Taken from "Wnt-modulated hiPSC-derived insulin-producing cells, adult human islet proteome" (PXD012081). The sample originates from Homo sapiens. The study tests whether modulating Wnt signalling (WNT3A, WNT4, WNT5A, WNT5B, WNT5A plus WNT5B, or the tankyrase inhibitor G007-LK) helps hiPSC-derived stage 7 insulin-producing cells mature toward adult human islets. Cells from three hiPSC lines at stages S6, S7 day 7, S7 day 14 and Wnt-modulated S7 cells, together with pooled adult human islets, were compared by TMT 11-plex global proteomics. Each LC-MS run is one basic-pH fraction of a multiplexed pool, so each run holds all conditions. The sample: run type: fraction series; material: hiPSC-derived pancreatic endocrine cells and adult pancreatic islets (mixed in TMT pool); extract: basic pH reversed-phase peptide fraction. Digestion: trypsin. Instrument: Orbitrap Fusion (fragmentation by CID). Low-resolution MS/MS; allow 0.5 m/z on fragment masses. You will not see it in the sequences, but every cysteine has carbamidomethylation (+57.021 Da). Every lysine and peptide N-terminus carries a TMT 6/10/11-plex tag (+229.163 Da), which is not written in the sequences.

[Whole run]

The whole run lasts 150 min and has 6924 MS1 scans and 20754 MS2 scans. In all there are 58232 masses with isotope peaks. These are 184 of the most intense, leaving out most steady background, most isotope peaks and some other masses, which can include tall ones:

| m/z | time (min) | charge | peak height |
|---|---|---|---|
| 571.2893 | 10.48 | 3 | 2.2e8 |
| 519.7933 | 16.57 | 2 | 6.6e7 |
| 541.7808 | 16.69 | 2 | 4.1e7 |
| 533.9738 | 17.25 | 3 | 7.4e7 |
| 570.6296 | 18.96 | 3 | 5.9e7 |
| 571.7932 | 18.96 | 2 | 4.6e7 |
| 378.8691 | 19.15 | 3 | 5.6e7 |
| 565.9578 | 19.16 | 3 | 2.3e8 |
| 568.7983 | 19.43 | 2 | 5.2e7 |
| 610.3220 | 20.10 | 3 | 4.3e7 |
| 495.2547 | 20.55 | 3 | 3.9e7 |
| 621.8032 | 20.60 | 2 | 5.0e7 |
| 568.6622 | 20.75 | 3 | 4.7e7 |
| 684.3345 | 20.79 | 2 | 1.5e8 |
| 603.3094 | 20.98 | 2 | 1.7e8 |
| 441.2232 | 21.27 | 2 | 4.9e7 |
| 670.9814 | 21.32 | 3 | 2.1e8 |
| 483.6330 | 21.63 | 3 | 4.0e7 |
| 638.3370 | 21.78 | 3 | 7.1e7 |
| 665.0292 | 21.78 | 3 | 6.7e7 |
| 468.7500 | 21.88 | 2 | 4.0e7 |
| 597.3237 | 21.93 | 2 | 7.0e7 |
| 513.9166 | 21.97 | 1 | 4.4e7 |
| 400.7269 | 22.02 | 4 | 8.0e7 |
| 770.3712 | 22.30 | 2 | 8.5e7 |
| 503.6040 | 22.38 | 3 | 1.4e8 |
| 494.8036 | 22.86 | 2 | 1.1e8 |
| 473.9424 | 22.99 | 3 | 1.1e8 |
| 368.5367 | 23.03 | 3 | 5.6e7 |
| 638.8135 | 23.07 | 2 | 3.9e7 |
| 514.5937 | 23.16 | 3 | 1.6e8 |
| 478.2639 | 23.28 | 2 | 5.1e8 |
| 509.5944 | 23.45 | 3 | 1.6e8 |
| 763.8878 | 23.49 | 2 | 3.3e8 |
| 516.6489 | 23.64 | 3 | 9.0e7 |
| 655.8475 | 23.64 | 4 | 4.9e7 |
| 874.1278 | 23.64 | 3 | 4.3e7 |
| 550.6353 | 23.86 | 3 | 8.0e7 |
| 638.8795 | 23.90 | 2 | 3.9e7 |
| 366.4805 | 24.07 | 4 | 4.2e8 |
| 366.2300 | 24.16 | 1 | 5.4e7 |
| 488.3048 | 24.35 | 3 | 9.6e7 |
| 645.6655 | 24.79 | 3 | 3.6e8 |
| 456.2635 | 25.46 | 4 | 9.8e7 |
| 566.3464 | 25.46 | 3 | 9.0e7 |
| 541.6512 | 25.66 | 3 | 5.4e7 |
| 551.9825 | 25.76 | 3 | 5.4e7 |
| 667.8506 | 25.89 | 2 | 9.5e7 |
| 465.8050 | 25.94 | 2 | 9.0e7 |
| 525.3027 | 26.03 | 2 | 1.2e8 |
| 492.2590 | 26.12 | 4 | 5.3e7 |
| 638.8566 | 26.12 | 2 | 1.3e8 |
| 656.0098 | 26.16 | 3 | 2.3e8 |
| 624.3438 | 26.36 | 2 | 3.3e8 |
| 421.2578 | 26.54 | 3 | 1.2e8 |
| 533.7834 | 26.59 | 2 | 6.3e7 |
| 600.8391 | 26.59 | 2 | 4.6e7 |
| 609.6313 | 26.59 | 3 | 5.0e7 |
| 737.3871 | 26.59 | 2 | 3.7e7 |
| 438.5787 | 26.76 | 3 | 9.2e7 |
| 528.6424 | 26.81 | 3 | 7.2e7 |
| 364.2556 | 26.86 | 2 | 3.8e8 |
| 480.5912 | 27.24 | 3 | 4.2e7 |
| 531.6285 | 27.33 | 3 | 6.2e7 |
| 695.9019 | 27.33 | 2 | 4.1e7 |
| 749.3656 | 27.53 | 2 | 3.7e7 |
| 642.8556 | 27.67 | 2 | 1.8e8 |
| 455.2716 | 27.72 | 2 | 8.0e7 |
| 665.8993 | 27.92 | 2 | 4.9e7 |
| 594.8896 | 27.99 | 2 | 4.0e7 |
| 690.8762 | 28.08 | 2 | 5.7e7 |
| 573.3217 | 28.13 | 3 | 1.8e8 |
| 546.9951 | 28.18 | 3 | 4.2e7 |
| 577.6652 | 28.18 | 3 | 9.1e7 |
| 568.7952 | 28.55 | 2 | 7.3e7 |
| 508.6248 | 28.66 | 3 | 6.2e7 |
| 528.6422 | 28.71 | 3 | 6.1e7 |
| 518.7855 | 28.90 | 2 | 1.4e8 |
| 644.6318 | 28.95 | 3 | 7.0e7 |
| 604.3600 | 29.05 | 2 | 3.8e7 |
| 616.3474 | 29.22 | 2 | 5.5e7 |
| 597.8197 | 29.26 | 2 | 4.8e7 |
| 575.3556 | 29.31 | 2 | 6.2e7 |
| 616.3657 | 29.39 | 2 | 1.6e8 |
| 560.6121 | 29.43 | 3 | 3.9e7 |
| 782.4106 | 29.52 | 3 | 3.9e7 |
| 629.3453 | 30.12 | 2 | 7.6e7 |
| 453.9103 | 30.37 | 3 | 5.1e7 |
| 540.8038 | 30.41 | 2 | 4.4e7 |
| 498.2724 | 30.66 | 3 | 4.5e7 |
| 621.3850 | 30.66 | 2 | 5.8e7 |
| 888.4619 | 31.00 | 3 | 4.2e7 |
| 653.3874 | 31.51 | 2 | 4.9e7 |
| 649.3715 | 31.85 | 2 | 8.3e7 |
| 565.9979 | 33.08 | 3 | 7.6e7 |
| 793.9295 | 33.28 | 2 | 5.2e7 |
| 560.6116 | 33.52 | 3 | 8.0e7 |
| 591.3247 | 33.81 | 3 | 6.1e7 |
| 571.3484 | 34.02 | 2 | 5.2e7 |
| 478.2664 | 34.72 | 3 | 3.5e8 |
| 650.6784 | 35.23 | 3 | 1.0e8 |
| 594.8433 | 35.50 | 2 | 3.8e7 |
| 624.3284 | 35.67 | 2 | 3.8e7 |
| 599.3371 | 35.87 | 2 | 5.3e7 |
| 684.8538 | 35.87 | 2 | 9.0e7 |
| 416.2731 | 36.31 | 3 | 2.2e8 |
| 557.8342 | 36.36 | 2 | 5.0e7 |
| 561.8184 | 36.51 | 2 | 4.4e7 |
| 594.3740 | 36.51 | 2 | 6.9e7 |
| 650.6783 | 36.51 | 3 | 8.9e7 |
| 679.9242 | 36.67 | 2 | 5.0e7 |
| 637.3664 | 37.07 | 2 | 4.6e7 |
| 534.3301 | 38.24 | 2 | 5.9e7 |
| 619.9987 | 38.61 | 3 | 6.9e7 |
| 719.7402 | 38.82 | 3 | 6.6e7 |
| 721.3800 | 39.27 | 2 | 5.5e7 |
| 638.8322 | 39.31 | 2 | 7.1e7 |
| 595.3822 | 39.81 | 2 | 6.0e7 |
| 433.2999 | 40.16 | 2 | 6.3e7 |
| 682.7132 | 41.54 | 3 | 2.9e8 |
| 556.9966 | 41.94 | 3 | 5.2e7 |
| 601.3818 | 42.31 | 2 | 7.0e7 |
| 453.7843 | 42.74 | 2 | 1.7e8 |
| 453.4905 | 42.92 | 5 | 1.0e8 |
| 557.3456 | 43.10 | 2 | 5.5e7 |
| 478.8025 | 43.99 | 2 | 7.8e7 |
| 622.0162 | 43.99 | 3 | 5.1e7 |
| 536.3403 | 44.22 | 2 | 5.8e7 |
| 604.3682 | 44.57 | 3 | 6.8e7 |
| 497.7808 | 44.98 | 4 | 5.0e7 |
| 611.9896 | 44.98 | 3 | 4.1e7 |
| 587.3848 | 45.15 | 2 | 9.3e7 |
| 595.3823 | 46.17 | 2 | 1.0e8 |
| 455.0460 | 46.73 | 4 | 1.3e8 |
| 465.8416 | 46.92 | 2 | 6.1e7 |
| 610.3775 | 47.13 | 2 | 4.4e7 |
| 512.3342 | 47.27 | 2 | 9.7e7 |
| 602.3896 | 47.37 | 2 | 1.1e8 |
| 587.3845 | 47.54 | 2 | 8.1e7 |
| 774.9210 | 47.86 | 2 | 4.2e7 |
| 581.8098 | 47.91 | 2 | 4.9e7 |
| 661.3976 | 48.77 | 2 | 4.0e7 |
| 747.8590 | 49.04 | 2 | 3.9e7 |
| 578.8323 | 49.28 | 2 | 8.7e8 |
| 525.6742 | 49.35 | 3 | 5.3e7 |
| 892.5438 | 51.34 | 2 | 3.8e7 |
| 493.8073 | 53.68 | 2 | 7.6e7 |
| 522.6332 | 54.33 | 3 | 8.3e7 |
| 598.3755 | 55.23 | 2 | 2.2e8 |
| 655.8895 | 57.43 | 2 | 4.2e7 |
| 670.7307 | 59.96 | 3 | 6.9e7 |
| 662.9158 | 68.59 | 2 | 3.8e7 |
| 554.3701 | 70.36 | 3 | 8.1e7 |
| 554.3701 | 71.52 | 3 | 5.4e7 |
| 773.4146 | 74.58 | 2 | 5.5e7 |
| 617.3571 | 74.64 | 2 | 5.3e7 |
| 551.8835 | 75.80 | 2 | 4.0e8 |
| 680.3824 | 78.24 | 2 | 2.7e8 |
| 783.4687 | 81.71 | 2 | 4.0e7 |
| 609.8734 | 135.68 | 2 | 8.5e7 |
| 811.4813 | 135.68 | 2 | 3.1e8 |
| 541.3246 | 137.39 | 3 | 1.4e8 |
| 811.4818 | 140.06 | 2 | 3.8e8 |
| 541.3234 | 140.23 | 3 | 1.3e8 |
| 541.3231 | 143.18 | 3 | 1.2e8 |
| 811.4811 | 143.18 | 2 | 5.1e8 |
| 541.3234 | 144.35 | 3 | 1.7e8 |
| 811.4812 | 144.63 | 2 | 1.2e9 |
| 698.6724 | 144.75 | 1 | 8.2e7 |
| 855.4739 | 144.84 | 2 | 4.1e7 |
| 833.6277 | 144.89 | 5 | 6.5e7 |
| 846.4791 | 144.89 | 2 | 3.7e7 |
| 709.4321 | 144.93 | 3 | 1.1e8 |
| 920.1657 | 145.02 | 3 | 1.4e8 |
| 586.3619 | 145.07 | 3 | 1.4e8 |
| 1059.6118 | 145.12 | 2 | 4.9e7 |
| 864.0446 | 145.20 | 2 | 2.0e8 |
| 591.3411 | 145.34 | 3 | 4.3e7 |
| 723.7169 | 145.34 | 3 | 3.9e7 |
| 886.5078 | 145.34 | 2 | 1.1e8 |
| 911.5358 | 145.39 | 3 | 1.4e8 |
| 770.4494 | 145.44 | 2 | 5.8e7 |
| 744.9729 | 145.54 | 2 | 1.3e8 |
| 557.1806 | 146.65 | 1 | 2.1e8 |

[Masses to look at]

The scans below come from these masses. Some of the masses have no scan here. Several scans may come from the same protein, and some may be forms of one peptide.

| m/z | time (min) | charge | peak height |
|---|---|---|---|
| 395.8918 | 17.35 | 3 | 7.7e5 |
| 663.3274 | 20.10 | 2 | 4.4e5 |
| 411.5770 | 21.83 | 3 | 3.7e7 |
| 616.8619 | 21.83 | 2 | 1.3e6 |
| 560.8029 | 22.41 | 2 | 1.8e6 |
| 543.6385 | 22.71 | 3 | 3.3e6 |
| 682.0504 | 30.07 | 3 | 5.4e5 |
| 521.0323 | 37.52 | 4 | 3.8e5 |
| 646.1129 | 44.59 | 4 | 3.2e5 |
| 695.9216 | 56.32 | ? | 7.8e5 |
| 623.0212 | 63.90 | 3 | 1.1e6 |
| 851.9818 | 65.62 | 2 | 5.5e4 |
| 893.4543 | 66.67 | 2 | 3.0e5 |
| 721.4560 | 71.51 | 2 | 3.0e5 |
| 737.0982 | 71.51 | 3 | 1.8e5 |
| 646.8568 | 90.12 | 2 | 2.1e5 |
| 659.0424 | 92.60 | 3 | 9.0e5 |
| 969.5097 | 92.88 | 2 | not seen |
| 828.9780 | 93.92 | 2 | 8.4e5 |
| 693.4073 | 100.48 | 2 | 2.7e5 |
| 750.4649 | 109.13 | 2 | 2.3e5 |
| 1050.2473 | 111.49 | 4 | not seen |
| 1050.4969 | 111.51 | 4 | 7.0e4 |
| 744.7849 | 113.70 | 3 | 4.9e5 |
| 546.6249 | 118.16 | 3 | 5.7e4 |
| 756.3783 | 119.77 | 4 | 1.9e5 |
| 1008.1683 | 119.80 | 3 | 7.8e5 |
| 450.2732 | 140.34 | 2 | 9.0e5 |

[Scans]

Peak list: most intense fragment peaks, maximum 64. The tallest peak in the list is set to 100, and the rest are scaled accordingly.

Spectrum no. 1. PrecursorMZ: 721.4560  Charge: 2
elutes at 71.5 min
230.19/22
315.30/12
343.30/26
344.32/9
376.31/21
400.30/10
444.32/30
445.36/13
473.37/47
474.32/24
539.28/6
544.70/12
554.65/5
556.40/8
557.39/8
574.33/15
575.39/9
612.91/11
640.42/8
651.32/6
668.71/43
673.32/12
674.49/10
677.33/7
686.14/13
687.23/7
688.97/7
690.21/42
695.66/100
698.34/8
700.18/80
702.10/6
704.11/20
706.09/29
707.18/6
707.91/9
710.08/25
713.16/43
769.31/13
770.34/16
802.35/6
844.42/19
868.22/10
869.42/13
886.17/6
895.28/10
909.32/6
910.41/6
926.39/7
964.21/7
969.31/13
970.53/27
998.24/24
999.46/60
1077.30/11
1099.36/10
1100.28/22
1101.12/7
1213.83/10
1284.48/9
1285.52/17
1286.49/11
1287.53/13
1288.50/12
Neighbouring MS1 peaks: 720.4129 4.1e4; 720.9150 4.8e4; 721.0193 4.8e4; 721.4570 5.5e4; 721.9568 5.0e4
Peak identities: y2 at 473.37, b2 at 444.32, b1 at 343.30, y1 at 376.31, y3 at 574.33, a1 at 315.30, y4 at 673.32, y3-NH3 at 557.39, b4 at 640.42, y3-H2O at 556.40
Possible peptides:
1. ITPVEVTPK, probability 0.99

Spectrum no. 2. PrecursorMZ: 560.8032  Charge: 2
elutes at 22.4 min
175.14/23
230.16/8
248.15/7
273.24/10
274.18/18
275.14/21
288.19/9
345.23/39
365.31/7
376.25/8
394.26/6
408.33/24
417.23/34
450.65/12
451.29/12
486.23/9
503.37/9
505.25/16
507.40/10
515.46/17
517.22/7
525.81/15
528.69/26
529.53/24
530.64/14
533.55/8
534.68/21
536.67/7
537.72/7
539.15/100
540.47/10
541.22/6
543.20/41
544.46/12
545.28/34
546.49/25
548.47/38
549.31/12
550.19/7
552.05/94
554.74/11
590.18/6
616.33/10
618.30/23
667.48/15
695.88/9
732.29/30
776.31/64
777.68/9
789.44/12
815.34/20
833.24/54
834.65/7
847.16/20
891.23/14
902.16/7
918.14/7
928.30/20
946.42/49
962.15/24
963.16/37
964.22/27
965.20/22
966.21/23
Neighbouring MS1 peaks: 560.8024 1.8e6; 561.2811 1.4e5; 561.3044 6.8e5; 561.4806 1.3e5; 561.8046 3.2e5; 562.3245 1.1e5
Peak identities: precursor-H2O²⁺ at 552.05, y6 at 776.31, b5 at 833.24, b6 at 946.42, b1 at 345.23, b4 at 732.29, b3 at 618.30, y1 at 175.14, b5-H2O at 815.34, b2 at 505.25, y5 at 616.33, y4-NH3 at 486.23, y4 at 503.37, y2 at 288.19, a3 at 590.18
Possible peptides:
1. DCINTIR, probability 0.99

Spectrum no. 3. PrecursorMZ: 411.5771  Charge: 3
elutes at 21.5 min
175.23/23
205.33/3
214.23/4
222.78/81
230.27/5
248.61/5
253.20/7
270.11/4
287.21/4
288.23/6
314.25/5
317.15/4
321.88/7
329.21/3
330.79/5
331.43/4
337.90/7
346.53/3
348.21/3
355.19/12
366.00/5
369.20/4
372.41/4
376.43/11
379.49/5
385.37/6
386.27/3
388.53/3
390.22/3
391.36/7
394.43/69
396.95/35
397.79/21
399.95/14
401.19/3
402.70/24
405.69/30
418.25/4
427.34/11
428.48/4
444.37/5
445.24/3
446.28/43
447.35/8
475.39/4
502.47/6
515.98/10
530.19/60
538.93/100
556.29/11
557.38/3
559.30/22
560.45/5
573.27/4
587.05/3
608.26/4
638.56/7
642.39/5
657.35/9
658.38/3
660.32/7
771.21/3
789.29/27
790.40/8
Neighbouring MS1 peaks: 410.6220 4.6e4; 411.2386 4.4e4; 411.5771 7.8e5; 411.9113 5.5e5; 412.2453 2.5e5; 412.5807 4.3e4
Peak identities: y3²⁺ at 222.78, y6²⁺ at 394.43, b7²⁺ at 530.19, b2 at 446.28, precursor-H2O³⁺ at 405.69, b5 at 789.29, y1 at 175.23, b3 at 559.30, y3-NH3 at 427.34, y4-NH3 at 556.29, y5-NH3 at 657.35, b5 isotope at 790.40, b2 isotope at 447.35, b4 at 660.32, b3 isotope at 560.45, y3 at 444.37, a2 at 418.25, b1 at 317.15, y4 at 573.27, y3-NH3 isotope at 428.48, y4-NH3 isotope at 557.38, y5-NH3 isotope at 658.38
Possible peptides:
1. SEITELRR, probability 0.90

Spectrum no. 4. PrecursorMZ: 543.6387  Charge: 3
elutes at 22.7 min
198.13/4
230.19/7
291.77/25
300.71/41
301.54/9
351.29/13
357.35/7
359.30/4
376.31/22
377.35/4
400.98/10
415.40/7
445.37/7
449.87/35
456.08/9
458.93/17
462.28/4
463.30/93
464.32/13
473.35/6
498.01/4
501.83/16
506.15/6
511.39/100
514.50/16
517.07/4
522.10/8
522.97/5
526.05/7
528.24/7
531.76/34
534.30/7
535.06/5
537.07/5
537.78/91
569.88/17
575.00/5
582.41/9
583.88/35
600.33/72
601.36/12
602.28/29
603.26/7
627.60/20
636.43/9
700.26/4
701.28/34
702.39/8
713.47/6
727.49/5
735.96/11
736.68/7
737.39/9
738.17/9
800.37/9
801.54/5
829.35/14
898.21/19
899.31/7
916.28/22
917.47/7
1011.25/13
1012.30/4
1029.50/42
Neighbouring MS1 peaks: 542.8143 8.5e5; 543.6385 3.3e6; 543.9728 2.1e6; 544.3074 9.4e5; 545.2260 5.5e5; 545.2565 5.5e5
Peak identities: y2 at 463.30, precursor-H2O³⁺ at 537.78, y3 at 600.33, b7 at 1029.50, y3²⁺ at 300.71, b8²⁺ at 583.88, b6-H2O²⁺ at 449.87, b4 at 701.28, b3 at 602.28, b6 at 916.28, y1 at 376.31, b9²⁺ or y9-NH3²⁺ at 627.60, b6²⁺ at 458.93, y8-H2O²⁺ at 569.88, y7²⁺ at 514.50, b5 at 829.35, b4²⁺ at 351.29, y2 isotope at 464.32, y3 isotope at 601.36, y5²⁺ at 400.98, y3-H2O at 582.41, y5 at 800.37, b4 isotope at 702.39, b5²⁺ at 415.40, b6 isotope at 917.47, b3 isotope at 603.26, y4²⁺ at 357.35, b2 at 473.35, y4 at 713.47, y5 isotope at 801.54, y1 isotope at 377.35
Possible peptides:
1. ENEVQSLHSK, probability 0.99

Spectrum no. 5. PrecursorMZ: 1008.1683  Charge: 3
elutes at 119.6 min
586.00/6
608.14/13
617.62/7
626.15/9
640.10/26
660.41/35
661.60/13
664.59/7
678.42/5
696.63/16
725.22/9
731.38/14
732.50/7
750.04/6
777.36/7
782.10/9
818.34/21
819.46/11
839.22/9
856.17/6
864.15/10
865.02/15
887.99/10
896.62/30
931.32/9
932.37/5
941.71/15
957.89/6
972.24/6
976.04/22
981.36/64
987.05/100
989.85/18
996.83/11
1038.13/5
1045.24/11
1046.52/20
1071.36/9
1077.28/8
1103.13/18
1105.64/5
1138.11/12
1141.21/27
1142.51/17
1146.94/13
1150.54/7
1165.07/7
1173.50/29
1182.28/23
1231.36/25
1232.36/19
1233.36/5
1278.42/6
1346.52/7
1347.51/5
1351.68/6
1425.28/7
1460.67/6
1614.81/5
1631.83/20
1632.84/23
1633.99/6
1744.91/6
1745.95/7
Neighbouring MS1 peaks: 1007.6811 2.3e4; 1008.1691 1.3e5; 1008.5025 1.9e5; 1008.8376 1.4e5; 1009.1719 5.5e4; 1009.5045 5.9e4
Peak identities: y5 at 660.41, b14²⁺ at 896.62, b9²⁺ at 640.10, y11 at 1231.36, b20²⁺ at 1182.28, y15 isotope at 1632.84, y7 at 818.34, y15 at 1631.83, b17²⁺ at 1046.52, y11 isotope at 1232.36, b18²⁺ at 1103.13, b10²⁺ at 696.63, y17²⁺ at 941.71, y6 at 731.38, y5 isotope at 661.60, b19²⁺ at 1146.94, y7 isotope at 819.46, b13²⁺ at 839.22, y8 at 931.32, b12²⁺ at 782.10, b11²⁺ at 725.22, b5 at 777.36, y6 isotope at 732.50, y16 isotope at 1745.95, y16 at 1744.91, y13 at 1460.67, y8 isotope at 932.37, b4 at 678.42
Possible peptides:
1. TM(ox)SIVSYNHLGNNDGENLSAPLQFR, probability 0.99

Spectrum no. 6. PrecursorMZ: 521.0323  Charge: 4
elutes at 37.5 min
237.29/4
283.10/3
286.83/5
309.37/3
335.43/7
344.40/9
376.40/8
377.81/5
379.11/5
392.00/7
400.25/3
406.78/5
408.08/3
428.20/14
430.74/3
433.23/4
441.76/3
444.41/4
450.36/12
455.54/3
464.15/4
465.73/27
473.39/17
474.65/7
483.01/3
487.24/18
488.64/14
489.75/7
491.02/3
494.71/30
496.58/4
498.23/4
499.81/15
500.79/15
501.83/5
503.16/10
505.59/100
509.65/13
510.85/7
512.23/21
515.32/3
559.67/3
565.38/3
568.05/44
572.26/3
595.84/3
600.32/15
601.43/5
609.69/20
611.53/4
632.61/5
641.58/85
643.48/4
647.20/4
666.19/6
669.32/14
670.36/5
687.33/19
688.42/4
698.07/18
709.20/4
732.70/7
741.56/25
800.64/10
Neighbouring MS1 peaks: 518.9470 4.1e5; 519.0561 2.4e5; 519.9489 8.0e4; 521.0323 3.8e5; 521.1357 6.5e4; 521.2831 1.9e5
Peak identities: y8²⁺ at 641.58, y7²⁺ at 568.05, y10³⁺ at 494.71, y10²⁺ at 741.56, b4 at 687.33, b2 at 487.24, y9²⁺ at 698.07, y2 at 473.39, b3 at 600.32, b4-H2O at 669.32, y8³⁺ at 428.20, b5 at 800.64, b4²⁺ at 344.40, y1 at 376.40, b3 isotope at 601.43, b4 isotope at 688.42
Possible peptides:
1. QEISIM(ox)NCLHHPK, probability 0.99

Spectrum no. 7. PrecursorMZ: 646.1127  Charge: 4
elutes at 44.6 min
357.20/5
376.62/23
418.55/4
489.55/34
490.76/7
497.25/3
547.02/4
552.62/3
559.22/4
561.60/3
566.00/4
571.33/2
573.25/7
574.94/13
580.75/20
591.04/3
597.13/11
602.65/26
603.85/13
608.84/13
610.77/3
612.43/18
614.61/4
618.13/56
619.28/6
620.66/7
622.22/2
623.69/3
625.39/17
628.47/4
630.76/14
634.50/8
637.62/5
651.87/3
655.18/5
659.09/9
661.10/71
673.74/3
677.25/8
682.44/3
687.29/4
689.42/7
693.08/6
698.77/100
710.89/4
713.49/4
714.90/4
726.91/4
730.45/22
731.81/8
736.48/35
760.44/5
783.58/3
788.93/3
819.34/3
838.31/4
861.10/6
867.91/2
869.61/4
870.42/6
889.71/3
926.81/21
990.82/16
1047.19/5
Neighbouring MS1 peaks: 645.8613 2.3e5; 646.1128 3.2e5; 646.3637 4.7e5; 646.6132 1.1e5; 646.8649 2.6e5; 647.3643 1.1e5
Peak identities: b17³⁺ at 661.10, b16³⁺ at 618.13, b19³⁺ at 736.48, y2 at 489.55, y3 at 602.65, y1 at 376.62, y4 or b19-H2O³⁺ at 730.45, b16²⁺ or y6-H2O at 926.81, b3 or b15³⁺ at 580.75, b17²⁺ at 990.82, y3 isotope at 603.85, b18²⁺ at 1047.19, b4 at 637.62, a3 at 552.62
Possible peptides:
1. RPPGRPGGGGEM(ox)ENTLQLIK, probability 0.98

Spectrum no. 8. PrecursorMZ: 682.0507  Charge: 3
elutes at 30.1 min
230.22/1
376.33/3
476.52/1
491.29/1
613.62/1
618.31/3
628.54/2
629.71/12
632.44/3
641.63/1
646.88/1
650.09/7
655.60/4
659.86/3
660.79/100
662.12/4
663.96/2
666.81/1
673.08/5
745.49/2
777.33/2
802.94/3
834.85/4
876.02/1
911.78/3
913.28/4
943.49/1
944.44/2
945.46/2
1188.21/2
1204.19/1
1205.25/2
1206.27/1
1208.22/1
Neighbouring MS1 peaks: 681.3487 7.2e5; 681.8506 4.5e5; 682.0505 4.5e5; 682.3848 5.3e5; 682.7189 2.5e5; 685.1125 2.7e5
Peak identities: y1 at 376.33
Possible peptides:
1. M(ox)QQSVYVKDDK, probability 0.90

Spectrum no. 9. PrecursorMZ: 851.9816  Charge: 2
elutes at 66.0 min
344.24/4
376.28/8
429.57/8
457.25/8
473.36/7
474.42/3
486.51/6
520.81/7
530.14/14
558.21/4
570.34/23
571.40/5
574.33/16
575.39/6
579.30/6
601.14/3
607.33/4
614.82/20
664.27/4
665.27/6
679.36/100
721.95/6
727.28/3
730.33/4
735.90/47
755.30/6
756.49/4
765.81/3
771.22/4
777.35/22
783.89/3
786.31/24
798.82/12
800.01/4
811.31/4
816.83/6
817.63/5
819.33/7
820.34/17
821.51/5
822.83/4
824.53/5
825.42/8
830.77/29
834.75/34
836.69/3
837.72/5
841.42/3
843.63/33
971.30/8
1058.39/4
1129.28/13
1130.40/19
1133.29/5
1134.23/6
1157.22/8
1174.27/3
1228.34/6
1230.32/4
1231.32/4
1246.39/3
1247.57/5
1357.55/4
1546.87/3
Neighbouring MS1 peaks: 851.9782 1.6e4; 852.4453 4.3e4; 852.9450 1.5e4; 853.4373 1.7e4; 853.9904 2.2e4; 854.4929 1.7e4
Peak identities: b3 at 570.34, y9-H2O²⁺ at 614.82, y3 at 574.33, y1 at 376.28, b2 at 457.25, y2 at 473.36, y3 isotope at 575.39, b5 at 755.30, b3 isotope at 571.40, b1 at 344.24, y2 isotope at 474.42
Possible peptides:
1. NIIGQVCDTPK, probability 0.99

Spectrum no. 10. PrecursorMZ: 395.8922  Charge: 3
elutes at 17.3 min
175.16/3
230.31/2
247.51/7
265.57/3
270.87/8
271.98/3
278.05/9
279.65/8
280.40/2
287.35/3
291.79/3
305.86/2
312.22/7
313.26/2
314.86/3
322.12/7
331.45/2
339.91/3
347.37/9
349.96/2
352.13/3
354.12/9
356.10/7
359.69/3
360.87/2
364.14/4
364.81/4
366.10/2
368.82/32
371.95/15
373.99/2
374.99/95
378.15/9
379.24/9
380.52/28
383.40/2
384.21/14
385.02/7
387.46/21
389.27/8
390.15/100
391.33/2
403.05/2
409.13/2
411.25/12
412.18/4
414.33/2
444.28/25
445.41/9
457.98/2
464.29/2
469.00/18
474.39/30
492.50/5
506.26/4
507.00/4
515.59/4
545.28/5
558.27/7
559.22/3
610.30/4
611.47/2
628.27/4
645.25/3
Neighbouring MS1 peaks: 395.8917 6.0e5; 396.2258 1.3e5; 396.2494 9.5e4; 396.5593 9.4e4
Peak identities: precursor-H2O³⁺ at 390.15, b2 at 444.28, y6²⁺ at 371.95, y3 at 411.25, b5-H2O²⁺ at 379.24, b2 isotope at 445.41, y4 at 558.27, y2 at 312.22, y3 isotope at 412.18, y5 at 645.25, y4 isotope at 559.22, y1 at 175.16
Possible peptides:
1. TLPSM(ox)VHR, probability 0.99

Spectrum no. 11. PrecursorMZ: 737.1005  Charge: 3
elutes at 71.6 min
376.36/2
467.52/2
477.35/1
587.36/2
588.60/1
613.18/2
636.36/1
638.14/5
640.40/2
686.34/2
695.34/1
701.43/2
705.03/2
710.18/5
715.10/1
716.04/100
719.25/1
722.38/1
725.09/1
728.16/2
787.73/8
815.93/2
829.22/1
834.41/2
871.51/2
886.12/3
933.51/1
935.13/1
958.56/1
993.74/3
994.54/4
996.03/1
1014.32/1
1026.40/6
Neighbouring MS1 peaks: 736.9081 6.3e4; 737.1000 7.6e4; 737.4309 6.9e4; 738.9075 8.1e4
Peak identities: y10²⁺ at 787.73, y7²⁺ at 638.14, y4²⁺ at 467.52
Possible peptides:
1. SATM(ox)PSDVLEVTKK, probability 0.90

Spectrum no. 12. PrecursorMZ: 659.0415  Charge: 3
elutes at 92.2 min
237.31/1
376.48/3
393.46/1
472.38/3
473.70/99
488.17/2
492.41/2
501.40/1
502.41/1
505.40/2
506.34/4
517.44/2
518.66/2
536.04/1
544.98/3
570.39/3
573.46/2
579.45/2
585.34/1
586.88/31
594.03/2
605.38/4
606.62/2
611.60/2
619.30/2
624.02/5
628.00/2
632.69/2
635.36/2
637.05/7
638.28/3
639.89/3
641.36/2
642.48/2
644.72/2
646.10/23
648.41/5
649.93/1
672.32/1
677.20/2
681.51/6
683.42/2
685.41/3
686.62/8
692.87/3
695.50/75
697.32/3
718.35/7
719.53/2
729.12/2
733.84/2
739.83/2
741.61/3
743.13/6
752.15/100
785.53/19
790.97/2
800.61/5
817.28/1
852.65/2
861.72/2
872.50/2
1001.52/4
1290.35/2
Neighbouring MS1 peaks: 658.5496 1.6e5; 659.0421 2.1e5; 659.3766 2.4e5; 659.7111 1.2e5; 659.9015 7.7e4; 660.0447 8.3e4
Peak identities: none made
Possible peptides: unassigned

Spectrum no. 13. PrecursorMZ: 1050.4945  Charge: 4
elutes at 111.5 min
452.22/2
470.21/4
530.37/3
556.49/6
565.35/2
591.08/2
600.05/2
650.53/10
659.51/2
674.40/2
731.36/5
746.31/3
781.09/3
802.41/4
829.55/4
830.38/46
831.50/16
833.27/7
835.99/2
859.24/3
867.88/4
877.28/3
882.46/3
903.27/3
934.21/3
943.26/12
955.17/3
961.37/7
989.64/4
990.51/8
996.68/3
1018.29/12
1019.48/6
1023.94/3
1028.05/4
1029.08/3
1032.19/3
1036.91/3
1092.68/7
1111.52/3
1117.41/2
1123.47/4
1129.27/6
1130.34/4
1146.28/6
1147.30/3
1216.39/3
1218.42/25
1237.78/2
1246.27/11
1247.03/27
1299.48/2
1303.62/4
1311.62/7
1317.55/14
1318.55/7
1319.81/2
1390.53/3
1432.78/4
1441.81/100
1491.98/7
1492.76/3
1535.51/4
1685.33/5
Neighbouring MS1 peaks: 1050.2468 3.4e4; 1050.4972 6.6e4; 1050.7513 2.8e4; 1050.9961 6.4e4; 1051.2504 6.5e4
Peak identities: y28²⁺ at 1441.81, b6 at 830.38, y25²⁺ at 1247.03, y24²⁺ at 1218.42, b6 isotope at 831.50, b11 at 1317.55, y9 at 1018.29, y8-H2O at 943.26, y11 at 1246.27, y20²⁺ at 990.51, b11 isotope at 1318.55, y26²⁺ at 1311.62, y29²⁺ at 1491.98, y8 at 961.37, y7 at 833.27, y9 isotope at 1019.48, b5 at 731.36, y33²⁺ at 1685.33, y30²⁺ at 1535.51, y13 at 1390.53, y6 at 746.31, y4 at 530.37, b10 at 1216.39, b9-H2O at 1111.52, b11-H2O at 1299.48, b4 at 674.40
Possible peptides:
1. SPPYGVPTTSTPYEGPTEEPFSSGGGGSVQ(deam)GQSSEQLNR, probability 0.70
2. SPPYGVPTTSTPYEGPTEEPFSSGGGGSVQGQ(deam)SSEQLNR, probability 0.20

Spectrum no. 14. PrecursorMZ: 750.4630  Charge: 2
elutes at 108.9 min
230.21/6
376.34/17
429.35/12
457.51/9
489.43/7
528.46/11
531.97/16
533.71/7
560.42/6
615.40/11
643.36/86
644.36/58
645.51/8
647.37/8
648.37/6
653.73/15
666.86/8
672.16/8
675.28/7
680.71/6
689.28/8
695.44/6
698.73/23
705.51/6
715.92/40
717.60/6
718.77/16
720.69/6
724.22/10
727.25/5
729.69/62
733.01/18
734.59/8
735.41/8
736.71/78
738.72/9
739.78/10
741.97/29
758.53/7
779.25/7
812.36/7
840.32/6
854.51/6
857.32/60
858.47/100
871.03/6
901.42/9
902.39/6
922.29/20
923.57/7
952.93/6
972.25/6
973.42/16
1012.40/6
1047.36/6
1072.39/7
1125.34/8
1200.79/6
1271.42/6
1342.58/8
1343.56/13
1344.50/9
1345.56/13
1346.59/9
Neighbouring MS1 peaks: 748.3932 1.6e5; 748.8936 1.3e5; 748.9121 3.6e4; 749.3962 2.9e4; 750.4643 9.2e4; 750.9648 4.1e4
Peak identities: b4 at 643.36, y6 at 857.32, y1 at 376.34, b2 at 429.35, b3 at 528.46, a4 at 615.40, y4 at 647.37, y2 at 489.43, b7-NH3 at 923.57, y3 at 560.42
Possible peptides:
1. AQVDPLSALK, probability 0.99

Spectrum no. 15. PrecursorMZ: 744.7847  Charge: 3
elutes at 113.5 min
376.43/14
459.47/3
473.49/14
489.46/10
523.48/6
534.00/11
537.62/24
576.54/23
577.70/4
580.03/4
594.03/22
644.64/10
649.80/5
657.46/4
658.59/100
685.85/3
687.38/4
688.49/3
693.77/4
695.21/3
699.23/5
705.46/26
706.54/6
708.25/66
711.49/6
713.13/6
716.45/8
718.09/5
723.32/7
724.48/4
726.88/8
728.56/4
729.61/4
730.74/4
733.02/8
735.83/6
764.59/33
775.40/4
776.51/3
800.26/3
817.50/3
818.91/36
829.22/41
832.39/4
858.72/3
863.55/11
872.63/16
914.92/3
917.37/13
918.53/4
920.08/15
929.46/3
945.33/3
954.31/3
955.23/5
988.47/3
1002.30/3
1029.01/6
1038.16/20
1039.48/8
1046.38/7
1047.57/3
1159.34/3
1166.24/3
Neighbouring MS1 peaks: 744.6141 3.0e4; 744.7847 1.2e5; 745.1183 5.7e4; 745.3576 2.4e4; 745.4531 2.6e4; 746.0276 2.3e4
Peak identities: b7²⁺ at 658.59, b8²⁺ at 708.25, b10²⁺ at 829.22, y5 at 818.91, b9²⁺ at 764.59, y4 at 705.46, b5²⁺ at 537.62, y3 at 576.54, b6²⁺ at 594.03, b11²⁺ at 872.63, b12-H2O²⁺ at 920.08, y1 at 376.43, b4²⁺ at 473.49, b11-H2O²⁺ at 863.55, y9²⁺ at 644.64, y2 at 489.46, y4 isotope at 706.54, y3 isotope at 577.70, y6²⁺ at 459.47
Possible peptides:
1. KTQEQLEVLESLK, probability 0.99

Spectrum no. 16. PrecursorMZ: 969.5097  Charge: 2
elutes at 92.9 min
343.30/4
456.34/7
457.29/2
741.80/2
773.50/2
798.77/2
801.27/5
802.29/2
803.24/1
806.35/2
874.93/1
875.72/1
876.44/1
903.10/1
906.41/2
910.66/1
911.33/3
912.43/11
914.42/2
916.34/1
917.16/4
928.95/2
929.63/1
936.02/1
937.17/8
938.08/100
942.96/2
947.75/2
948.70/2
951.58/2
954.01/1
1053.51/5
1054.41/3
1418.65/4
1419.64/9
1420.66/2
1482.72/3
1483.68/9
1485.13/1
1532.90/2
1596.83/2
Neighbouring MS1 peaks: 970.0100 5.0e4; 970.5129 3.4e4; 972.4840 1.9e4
Peak identities: b2 at 456.34, b1 at 343.30, y12 at 1482.72, b2 isotope at 457.29, y13²⁺ at 798.77
Possible peptides:
1. LLPGYYM(ox)NLNQNPR, probability 0.90

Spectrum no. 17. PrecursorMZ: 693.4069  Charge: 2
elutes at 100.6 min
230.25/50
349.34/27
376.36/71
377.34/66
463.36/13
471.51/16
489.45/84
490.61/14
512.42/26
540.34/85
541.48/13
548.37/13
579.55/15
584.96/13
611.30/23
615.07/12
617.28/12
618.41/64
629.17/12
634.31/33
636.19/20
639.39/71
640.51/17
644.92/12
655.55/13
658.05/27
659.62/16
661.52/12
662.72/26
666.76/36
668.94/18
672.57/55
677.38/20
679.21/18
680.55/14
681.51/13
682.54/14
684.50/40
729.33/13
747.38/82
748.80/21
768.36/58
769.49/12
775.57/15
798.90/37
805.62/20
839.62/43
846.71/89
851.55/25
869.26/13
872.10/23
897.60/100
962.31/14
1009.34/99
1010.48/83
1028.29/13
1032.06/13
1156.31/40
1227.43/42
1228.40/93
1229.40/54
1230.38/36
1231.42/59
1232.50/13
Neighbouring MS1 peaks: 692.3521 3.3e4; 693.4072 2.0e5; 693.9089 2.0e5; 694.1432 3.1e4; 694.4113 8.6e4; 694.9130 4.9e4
Peak identities: b5 at 897.60, y6 at 1009.34, y5 at 846.71, b2 at 540.34, y2 at 489.45, y4 at 747.38, y1 at 376.36, b3 at 639.39, y3 at 618.41, b4 at 768.36, precursor-H2O²⁺ at 684.50, a1 at 349.34, a2 at 512.42, a3 at 611.30, b3 isotope at 640.51, y2-H2O at 471.51, y2 isotope at 490.61, b2 isotope at 541.48, b4 isotope at 769.49
Possible peptides:
1. FYVEELK, probability 0.99

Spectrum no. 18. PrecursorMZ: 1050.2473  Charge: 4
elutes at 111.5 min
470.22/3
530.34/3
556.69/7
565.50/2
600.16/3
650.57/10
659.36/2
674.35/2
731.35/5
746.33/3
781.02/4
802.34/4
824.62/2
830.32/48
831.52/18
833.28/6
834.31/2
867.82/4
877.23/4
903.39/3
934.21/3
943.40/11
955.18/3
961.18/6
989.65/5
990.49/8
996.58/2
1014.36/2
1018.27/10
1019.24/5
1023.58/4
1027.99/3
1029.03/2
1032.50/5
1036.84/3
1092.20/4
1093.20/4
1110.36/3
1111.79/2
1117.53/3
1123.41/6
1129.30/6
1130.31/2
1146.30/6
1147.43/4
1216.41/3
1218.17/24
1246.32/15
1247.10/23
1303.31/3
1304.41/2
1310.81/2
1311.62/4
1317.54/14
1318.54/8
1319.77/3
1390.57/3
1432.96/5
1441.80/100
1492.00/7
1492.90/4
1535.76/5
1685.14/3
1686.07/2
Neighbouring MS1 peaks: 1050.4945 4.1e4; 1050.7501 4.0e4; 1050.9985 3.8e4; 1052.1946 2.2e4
Peak identities: b6 at 830.32, y24²⁺ at 1218.17, b6 isotope at 831.52, y25²⁺ at 1246.32, b11 at 1317.54, y8-H2O at 943.40, y9 at 1018.27, b11 isotope at 1318.54, y7 at 833.28, y10 at 1146.30, y8 at 961.18, y9 isotope at 1019.24, b5 at 731.35, y10 isotope at 1147.43, y18²⁺ at 867.82, y6 at 746.33, y4 at 530.34, b10 at 1216.41, b4 at 674.35, y7 isotope at 834.31
Possible peptides:
1. SPPYGVPTTSTPYEGPTEEPFSSGGGGSVQGQSSEQLNR, probability 0.99

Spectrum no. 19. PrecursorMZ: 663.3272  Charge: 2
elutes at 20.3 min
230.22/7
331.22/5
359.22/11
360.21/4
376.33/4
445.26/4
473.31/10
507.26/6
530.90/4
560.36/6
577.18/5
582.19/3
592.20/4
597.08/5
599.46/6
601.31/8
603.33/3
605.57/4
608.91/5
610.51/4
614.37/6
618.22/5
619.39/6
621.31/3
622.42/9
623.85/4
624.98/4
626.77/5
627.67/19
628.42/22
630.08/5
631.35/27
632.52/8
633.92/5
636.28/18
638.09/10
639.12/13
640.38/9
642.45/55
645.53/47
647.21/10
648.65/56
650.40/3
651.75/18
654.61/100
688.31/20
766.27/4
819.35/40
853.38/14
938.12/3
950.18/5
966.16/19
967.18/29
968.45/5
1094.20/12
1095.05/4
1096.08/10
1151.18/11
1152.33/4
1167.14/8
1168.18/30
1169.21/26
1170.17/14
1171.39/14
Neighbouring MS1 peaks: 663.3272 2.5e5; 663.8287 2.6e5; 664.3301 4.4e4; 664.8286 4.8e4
Peak identities: precursor-H2O²⁺ at 654.61, b5 at 819.35, y8 at 967.18, b4 at 688.31, b6 at 966.16, y7 at 853.38, b7 at 1094.20, b8 at 1151.18, b1 at 359.22, y5 at 638.09, b2 at 473.31, b3 at 560.36, y4 at 507.26, a1 at 331.22, y6 at 766.27, b8 isotope at 1152.33, b7 isotope at 1095.05, a2 at 445.26
Possible peptides:
1. ENSQMFQGR, probability 0.99

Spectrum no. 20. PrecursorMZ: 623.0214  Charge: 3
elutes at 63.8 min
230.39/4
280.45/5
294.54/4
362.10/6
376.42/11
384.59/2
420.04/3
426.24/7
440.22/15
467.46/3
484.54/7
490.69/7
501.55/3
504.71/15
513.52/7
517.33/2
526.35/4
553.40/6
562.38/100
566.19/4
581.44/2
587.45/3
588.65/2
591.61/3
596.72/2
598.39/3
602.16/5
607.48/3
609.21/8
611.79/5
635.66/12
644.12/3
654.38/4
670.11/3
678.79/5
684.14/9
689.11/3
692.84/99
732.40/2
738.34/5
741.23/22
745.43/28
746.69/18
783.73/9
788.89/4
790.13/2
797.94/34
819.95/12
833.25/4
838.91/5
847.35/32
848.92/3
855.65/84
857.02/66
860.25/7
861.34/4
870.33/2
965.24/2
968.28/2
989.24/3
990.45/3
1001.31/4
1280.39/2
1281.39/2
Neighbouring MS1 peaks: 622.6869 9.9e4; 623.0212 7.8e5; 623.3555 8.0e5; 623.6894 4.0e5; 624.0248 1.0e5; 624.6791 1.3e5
Peak identities: b7²⁺ at 692.84, b9²⁺ at 797.94, b10²⁺ at 847.35, y6 at 745.43, b8²⁺ at 741.23, b3²⁺ at 440.22, b4²⁺ at 504.71, b6²⁺ at 635.66, y5 at 598.39, b1 at 587.45
Possible peptides:
1. KYQEDFNPLVR, probability 0.99

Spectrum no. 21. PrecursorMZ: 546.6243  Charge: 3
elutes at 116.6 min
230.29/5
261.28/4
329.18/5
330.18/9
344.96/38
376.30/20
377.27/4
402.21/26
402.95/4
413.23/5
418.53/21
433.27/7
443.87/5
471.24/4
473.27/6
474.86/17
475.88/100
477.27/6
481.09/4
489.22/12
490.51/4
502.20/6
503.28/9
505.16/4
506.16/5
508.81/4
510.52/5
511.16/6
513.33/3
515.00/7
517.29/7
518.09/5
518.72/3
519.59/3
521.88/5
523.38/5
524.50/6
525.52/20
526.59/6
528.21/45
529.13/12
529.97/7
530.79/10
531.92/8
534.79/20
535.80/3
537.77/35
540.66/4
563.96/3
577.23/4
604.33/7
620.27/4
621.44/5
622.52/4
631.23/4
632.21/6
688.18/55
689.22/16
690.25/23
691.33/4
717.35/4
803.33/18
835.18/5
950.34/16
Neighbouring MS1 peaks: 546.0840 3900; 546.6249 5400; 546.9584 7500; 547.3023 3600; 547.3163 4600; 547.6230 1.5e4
Peak identities: y8²⁺ at 475.88, b4 at 688.18, y6²⁺ at 344.96, y7²⁺ at 418.53, y9²⁺ at 525.52, y8 at 950.34
Possible peptides:
1. EVMVNM(ox)LNSLSR, probability 0.40

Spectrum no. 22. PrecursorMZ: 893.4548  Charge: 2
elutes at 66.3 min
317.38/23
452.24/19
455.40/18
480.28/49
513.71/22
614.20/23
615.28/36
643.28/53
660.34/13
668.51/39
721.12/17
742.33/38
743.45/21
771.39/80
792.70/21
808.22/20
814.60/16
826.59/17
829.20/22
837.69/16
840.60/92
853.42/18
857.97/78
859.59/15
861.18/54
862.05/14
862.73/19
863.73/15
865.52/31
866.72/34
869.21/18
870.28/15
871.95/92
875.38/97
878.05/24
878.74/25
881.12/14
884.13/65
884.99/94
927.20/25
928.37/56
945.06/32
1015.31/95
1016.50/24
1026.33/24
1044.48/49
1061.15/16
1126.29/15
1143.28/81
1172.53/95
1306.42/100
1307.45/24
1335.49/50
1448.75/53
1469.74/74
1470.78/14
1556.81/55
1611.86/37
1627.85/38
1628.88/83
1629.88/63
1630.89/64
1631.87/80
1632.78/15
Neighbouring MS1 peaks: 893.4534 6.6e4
Peak identities: y10 at 1306.42, b8 at 1172.53, y8 at 1015.31, y9 at 1143.28, b4 at 771.39, y11 at 1469.74, precursor-H2O²⁺ at 884.13, y7 at 928.37, b10 at 1448.75, b3 at 643.28, b9 at 1335.49, b7 at 1044.48, b2 at 480.28, y5 at 742.33, b11 at 1611.86, a3 at 615.28, y10 isotope at 1307.45, y8 isotope at 1016.50, b7-H2O at 1026.33, b1 at 317.38, y4 at 614.20, y5 isotope at 743.45, a2 at 452.24, y11 isotope at 1470.78
Possible peptides:
1. SYYQSSVQYLYR, probability 0.99

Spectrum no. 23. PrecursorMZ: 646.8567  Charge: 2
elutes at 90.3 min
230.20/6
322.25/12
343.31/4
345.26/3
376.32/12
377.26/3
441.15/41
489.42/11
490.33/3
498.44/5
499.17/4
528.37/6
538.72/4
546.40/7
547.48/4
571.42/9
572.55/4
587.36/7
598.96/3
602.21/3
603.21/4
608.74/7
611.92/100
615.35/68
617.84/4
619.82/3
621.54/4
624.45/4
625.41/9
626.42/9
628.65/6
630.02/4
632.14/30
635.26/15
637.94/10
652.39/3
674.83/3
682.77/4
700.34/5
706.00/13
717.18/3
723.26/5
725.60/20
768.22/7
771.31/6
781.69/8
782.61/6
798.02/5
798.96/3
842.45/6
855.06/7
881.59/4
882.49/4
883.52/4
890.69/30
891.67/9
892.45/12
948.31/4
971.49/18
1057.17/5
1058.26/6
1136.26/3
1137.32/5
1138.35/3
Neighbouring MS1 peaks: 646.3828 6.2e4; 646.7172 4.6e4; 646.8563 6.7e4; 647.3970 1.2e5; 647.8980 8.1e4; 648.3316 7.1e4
Peak identities: b7 at 971.49, y2 at 322.25, precursor-H2O²⁺ at 637.94, b3 at 587.36, b6 at 842.45, b5 at 771.31, b4 at 700.34, b1 at 345.26
Possible peptides:
1. DLEIAAEFR, probability 0.90

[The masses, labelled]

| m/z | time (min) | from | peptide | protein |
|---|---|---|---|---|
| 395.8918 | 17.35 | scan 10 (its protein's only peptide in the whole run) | TLPSM(ox)VHR | ARFGAP1 (rests on one peptide) |
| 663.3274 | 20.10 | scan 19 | ENSQMFQGR | CPD |
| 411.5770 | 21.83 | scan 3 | SEITELRR | - |
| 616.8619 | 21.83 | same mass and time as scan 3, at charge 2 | SEITELRR | - |
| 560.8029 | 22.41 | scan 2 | DCINTIR | SLC25A46 |
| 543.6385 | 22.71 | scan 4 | ENEVQSLHSK | KTN1 |
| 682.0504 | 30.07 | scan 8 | M(ox)QQSVYVKDDK | KTN1 |
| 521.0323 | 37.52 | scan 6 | QEISIM(ox)NCLHHPK | MYLK |
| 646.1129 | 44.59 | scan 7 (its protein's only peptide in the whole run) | RPPGRPGGGGEM(ox)ENTLQLIK | OLFML3 (rests on one peptide) |
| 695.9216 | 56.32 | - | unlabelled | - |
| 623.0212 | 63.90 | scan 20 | KYQEDFNPLVR | QTRT2 |
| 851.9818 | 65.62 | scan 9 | NIIGQVCDTPK | MAP3K4 |
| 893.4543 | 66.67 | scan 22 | SYYQSSVQYLYR | DNAAF5 |
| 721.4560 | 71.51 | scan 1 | ITPVEVTPK | PEX1 |
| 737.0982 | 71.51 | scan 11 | SATM(ox)PSDVLEVTKK | EIF4A1 |
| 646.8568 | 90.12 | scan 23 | DLEIAAEFR | MAP3K4 |
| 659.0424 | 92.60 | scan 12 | unlabelled | - |
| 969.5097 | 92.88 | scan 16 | LLPGYYM(ox)NLNQNPR | PIP5K1A (or a close relative) |
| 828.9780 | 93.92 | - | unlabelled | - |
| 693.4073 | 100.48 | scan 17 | FYVEELK | PRPF40B |
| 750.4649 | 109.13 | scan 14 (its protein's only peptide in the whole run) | AQVDPLSALK | MKLN1 (rests on one peptide) |
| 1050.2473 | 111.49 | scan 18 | SPPYGVPTTSTPYEGPTEEPFSSGGGGSVQGQSSEQLNR | SLC25A46 |
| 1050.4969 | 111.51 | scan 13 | SPPYGVPTTSTPYEGPTEEPFSSGGGGSVQ(deam)GQSSEQLNR (site uncertain) | SLC25A46 |
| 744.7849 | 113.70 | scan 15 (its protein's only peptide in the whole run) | KTQEQLEVLESLK | HIP1 (rests on one peptide) |
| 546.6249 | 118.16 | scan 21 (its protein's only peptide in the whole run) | EVMVNM(ox)LNSLSR (only a guess) | SPMIP6, if the peptide is right (rests on one peptide) |
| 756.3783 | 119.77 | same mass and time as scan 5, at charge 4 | TM(ox)SIVSYNHLGNNDGENLSAPLQFR | ISYNA1 |
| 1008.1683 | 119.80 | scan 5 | TM(ox)SIVSYNHLGNNDGENLSAPLQFR | ISYNA1 |
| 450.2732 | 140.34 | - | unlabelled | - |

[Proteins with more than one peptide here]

- Scans 2, 13 and 18: 2 peptides of Mitochondrial outer membrane protein SLC25A46 (SLC25A46, Q96AG3). These scans cover residues 61-99 and 371-377 of its 418 residues.
- Scans 4 and 8: 2 peptides of Kinectin (KTN1, Q86UP2). These scans cover residues 526-535 and 671-681 of its 1357 residues.
- Scans 9 and 23: 2 peptides of Mitogen-activated protein kinase kinase kinase 4 (MAP3K4, Q9Y6R4). These scans cover residues 825-833 and 1316-1326 of its 1608 residues.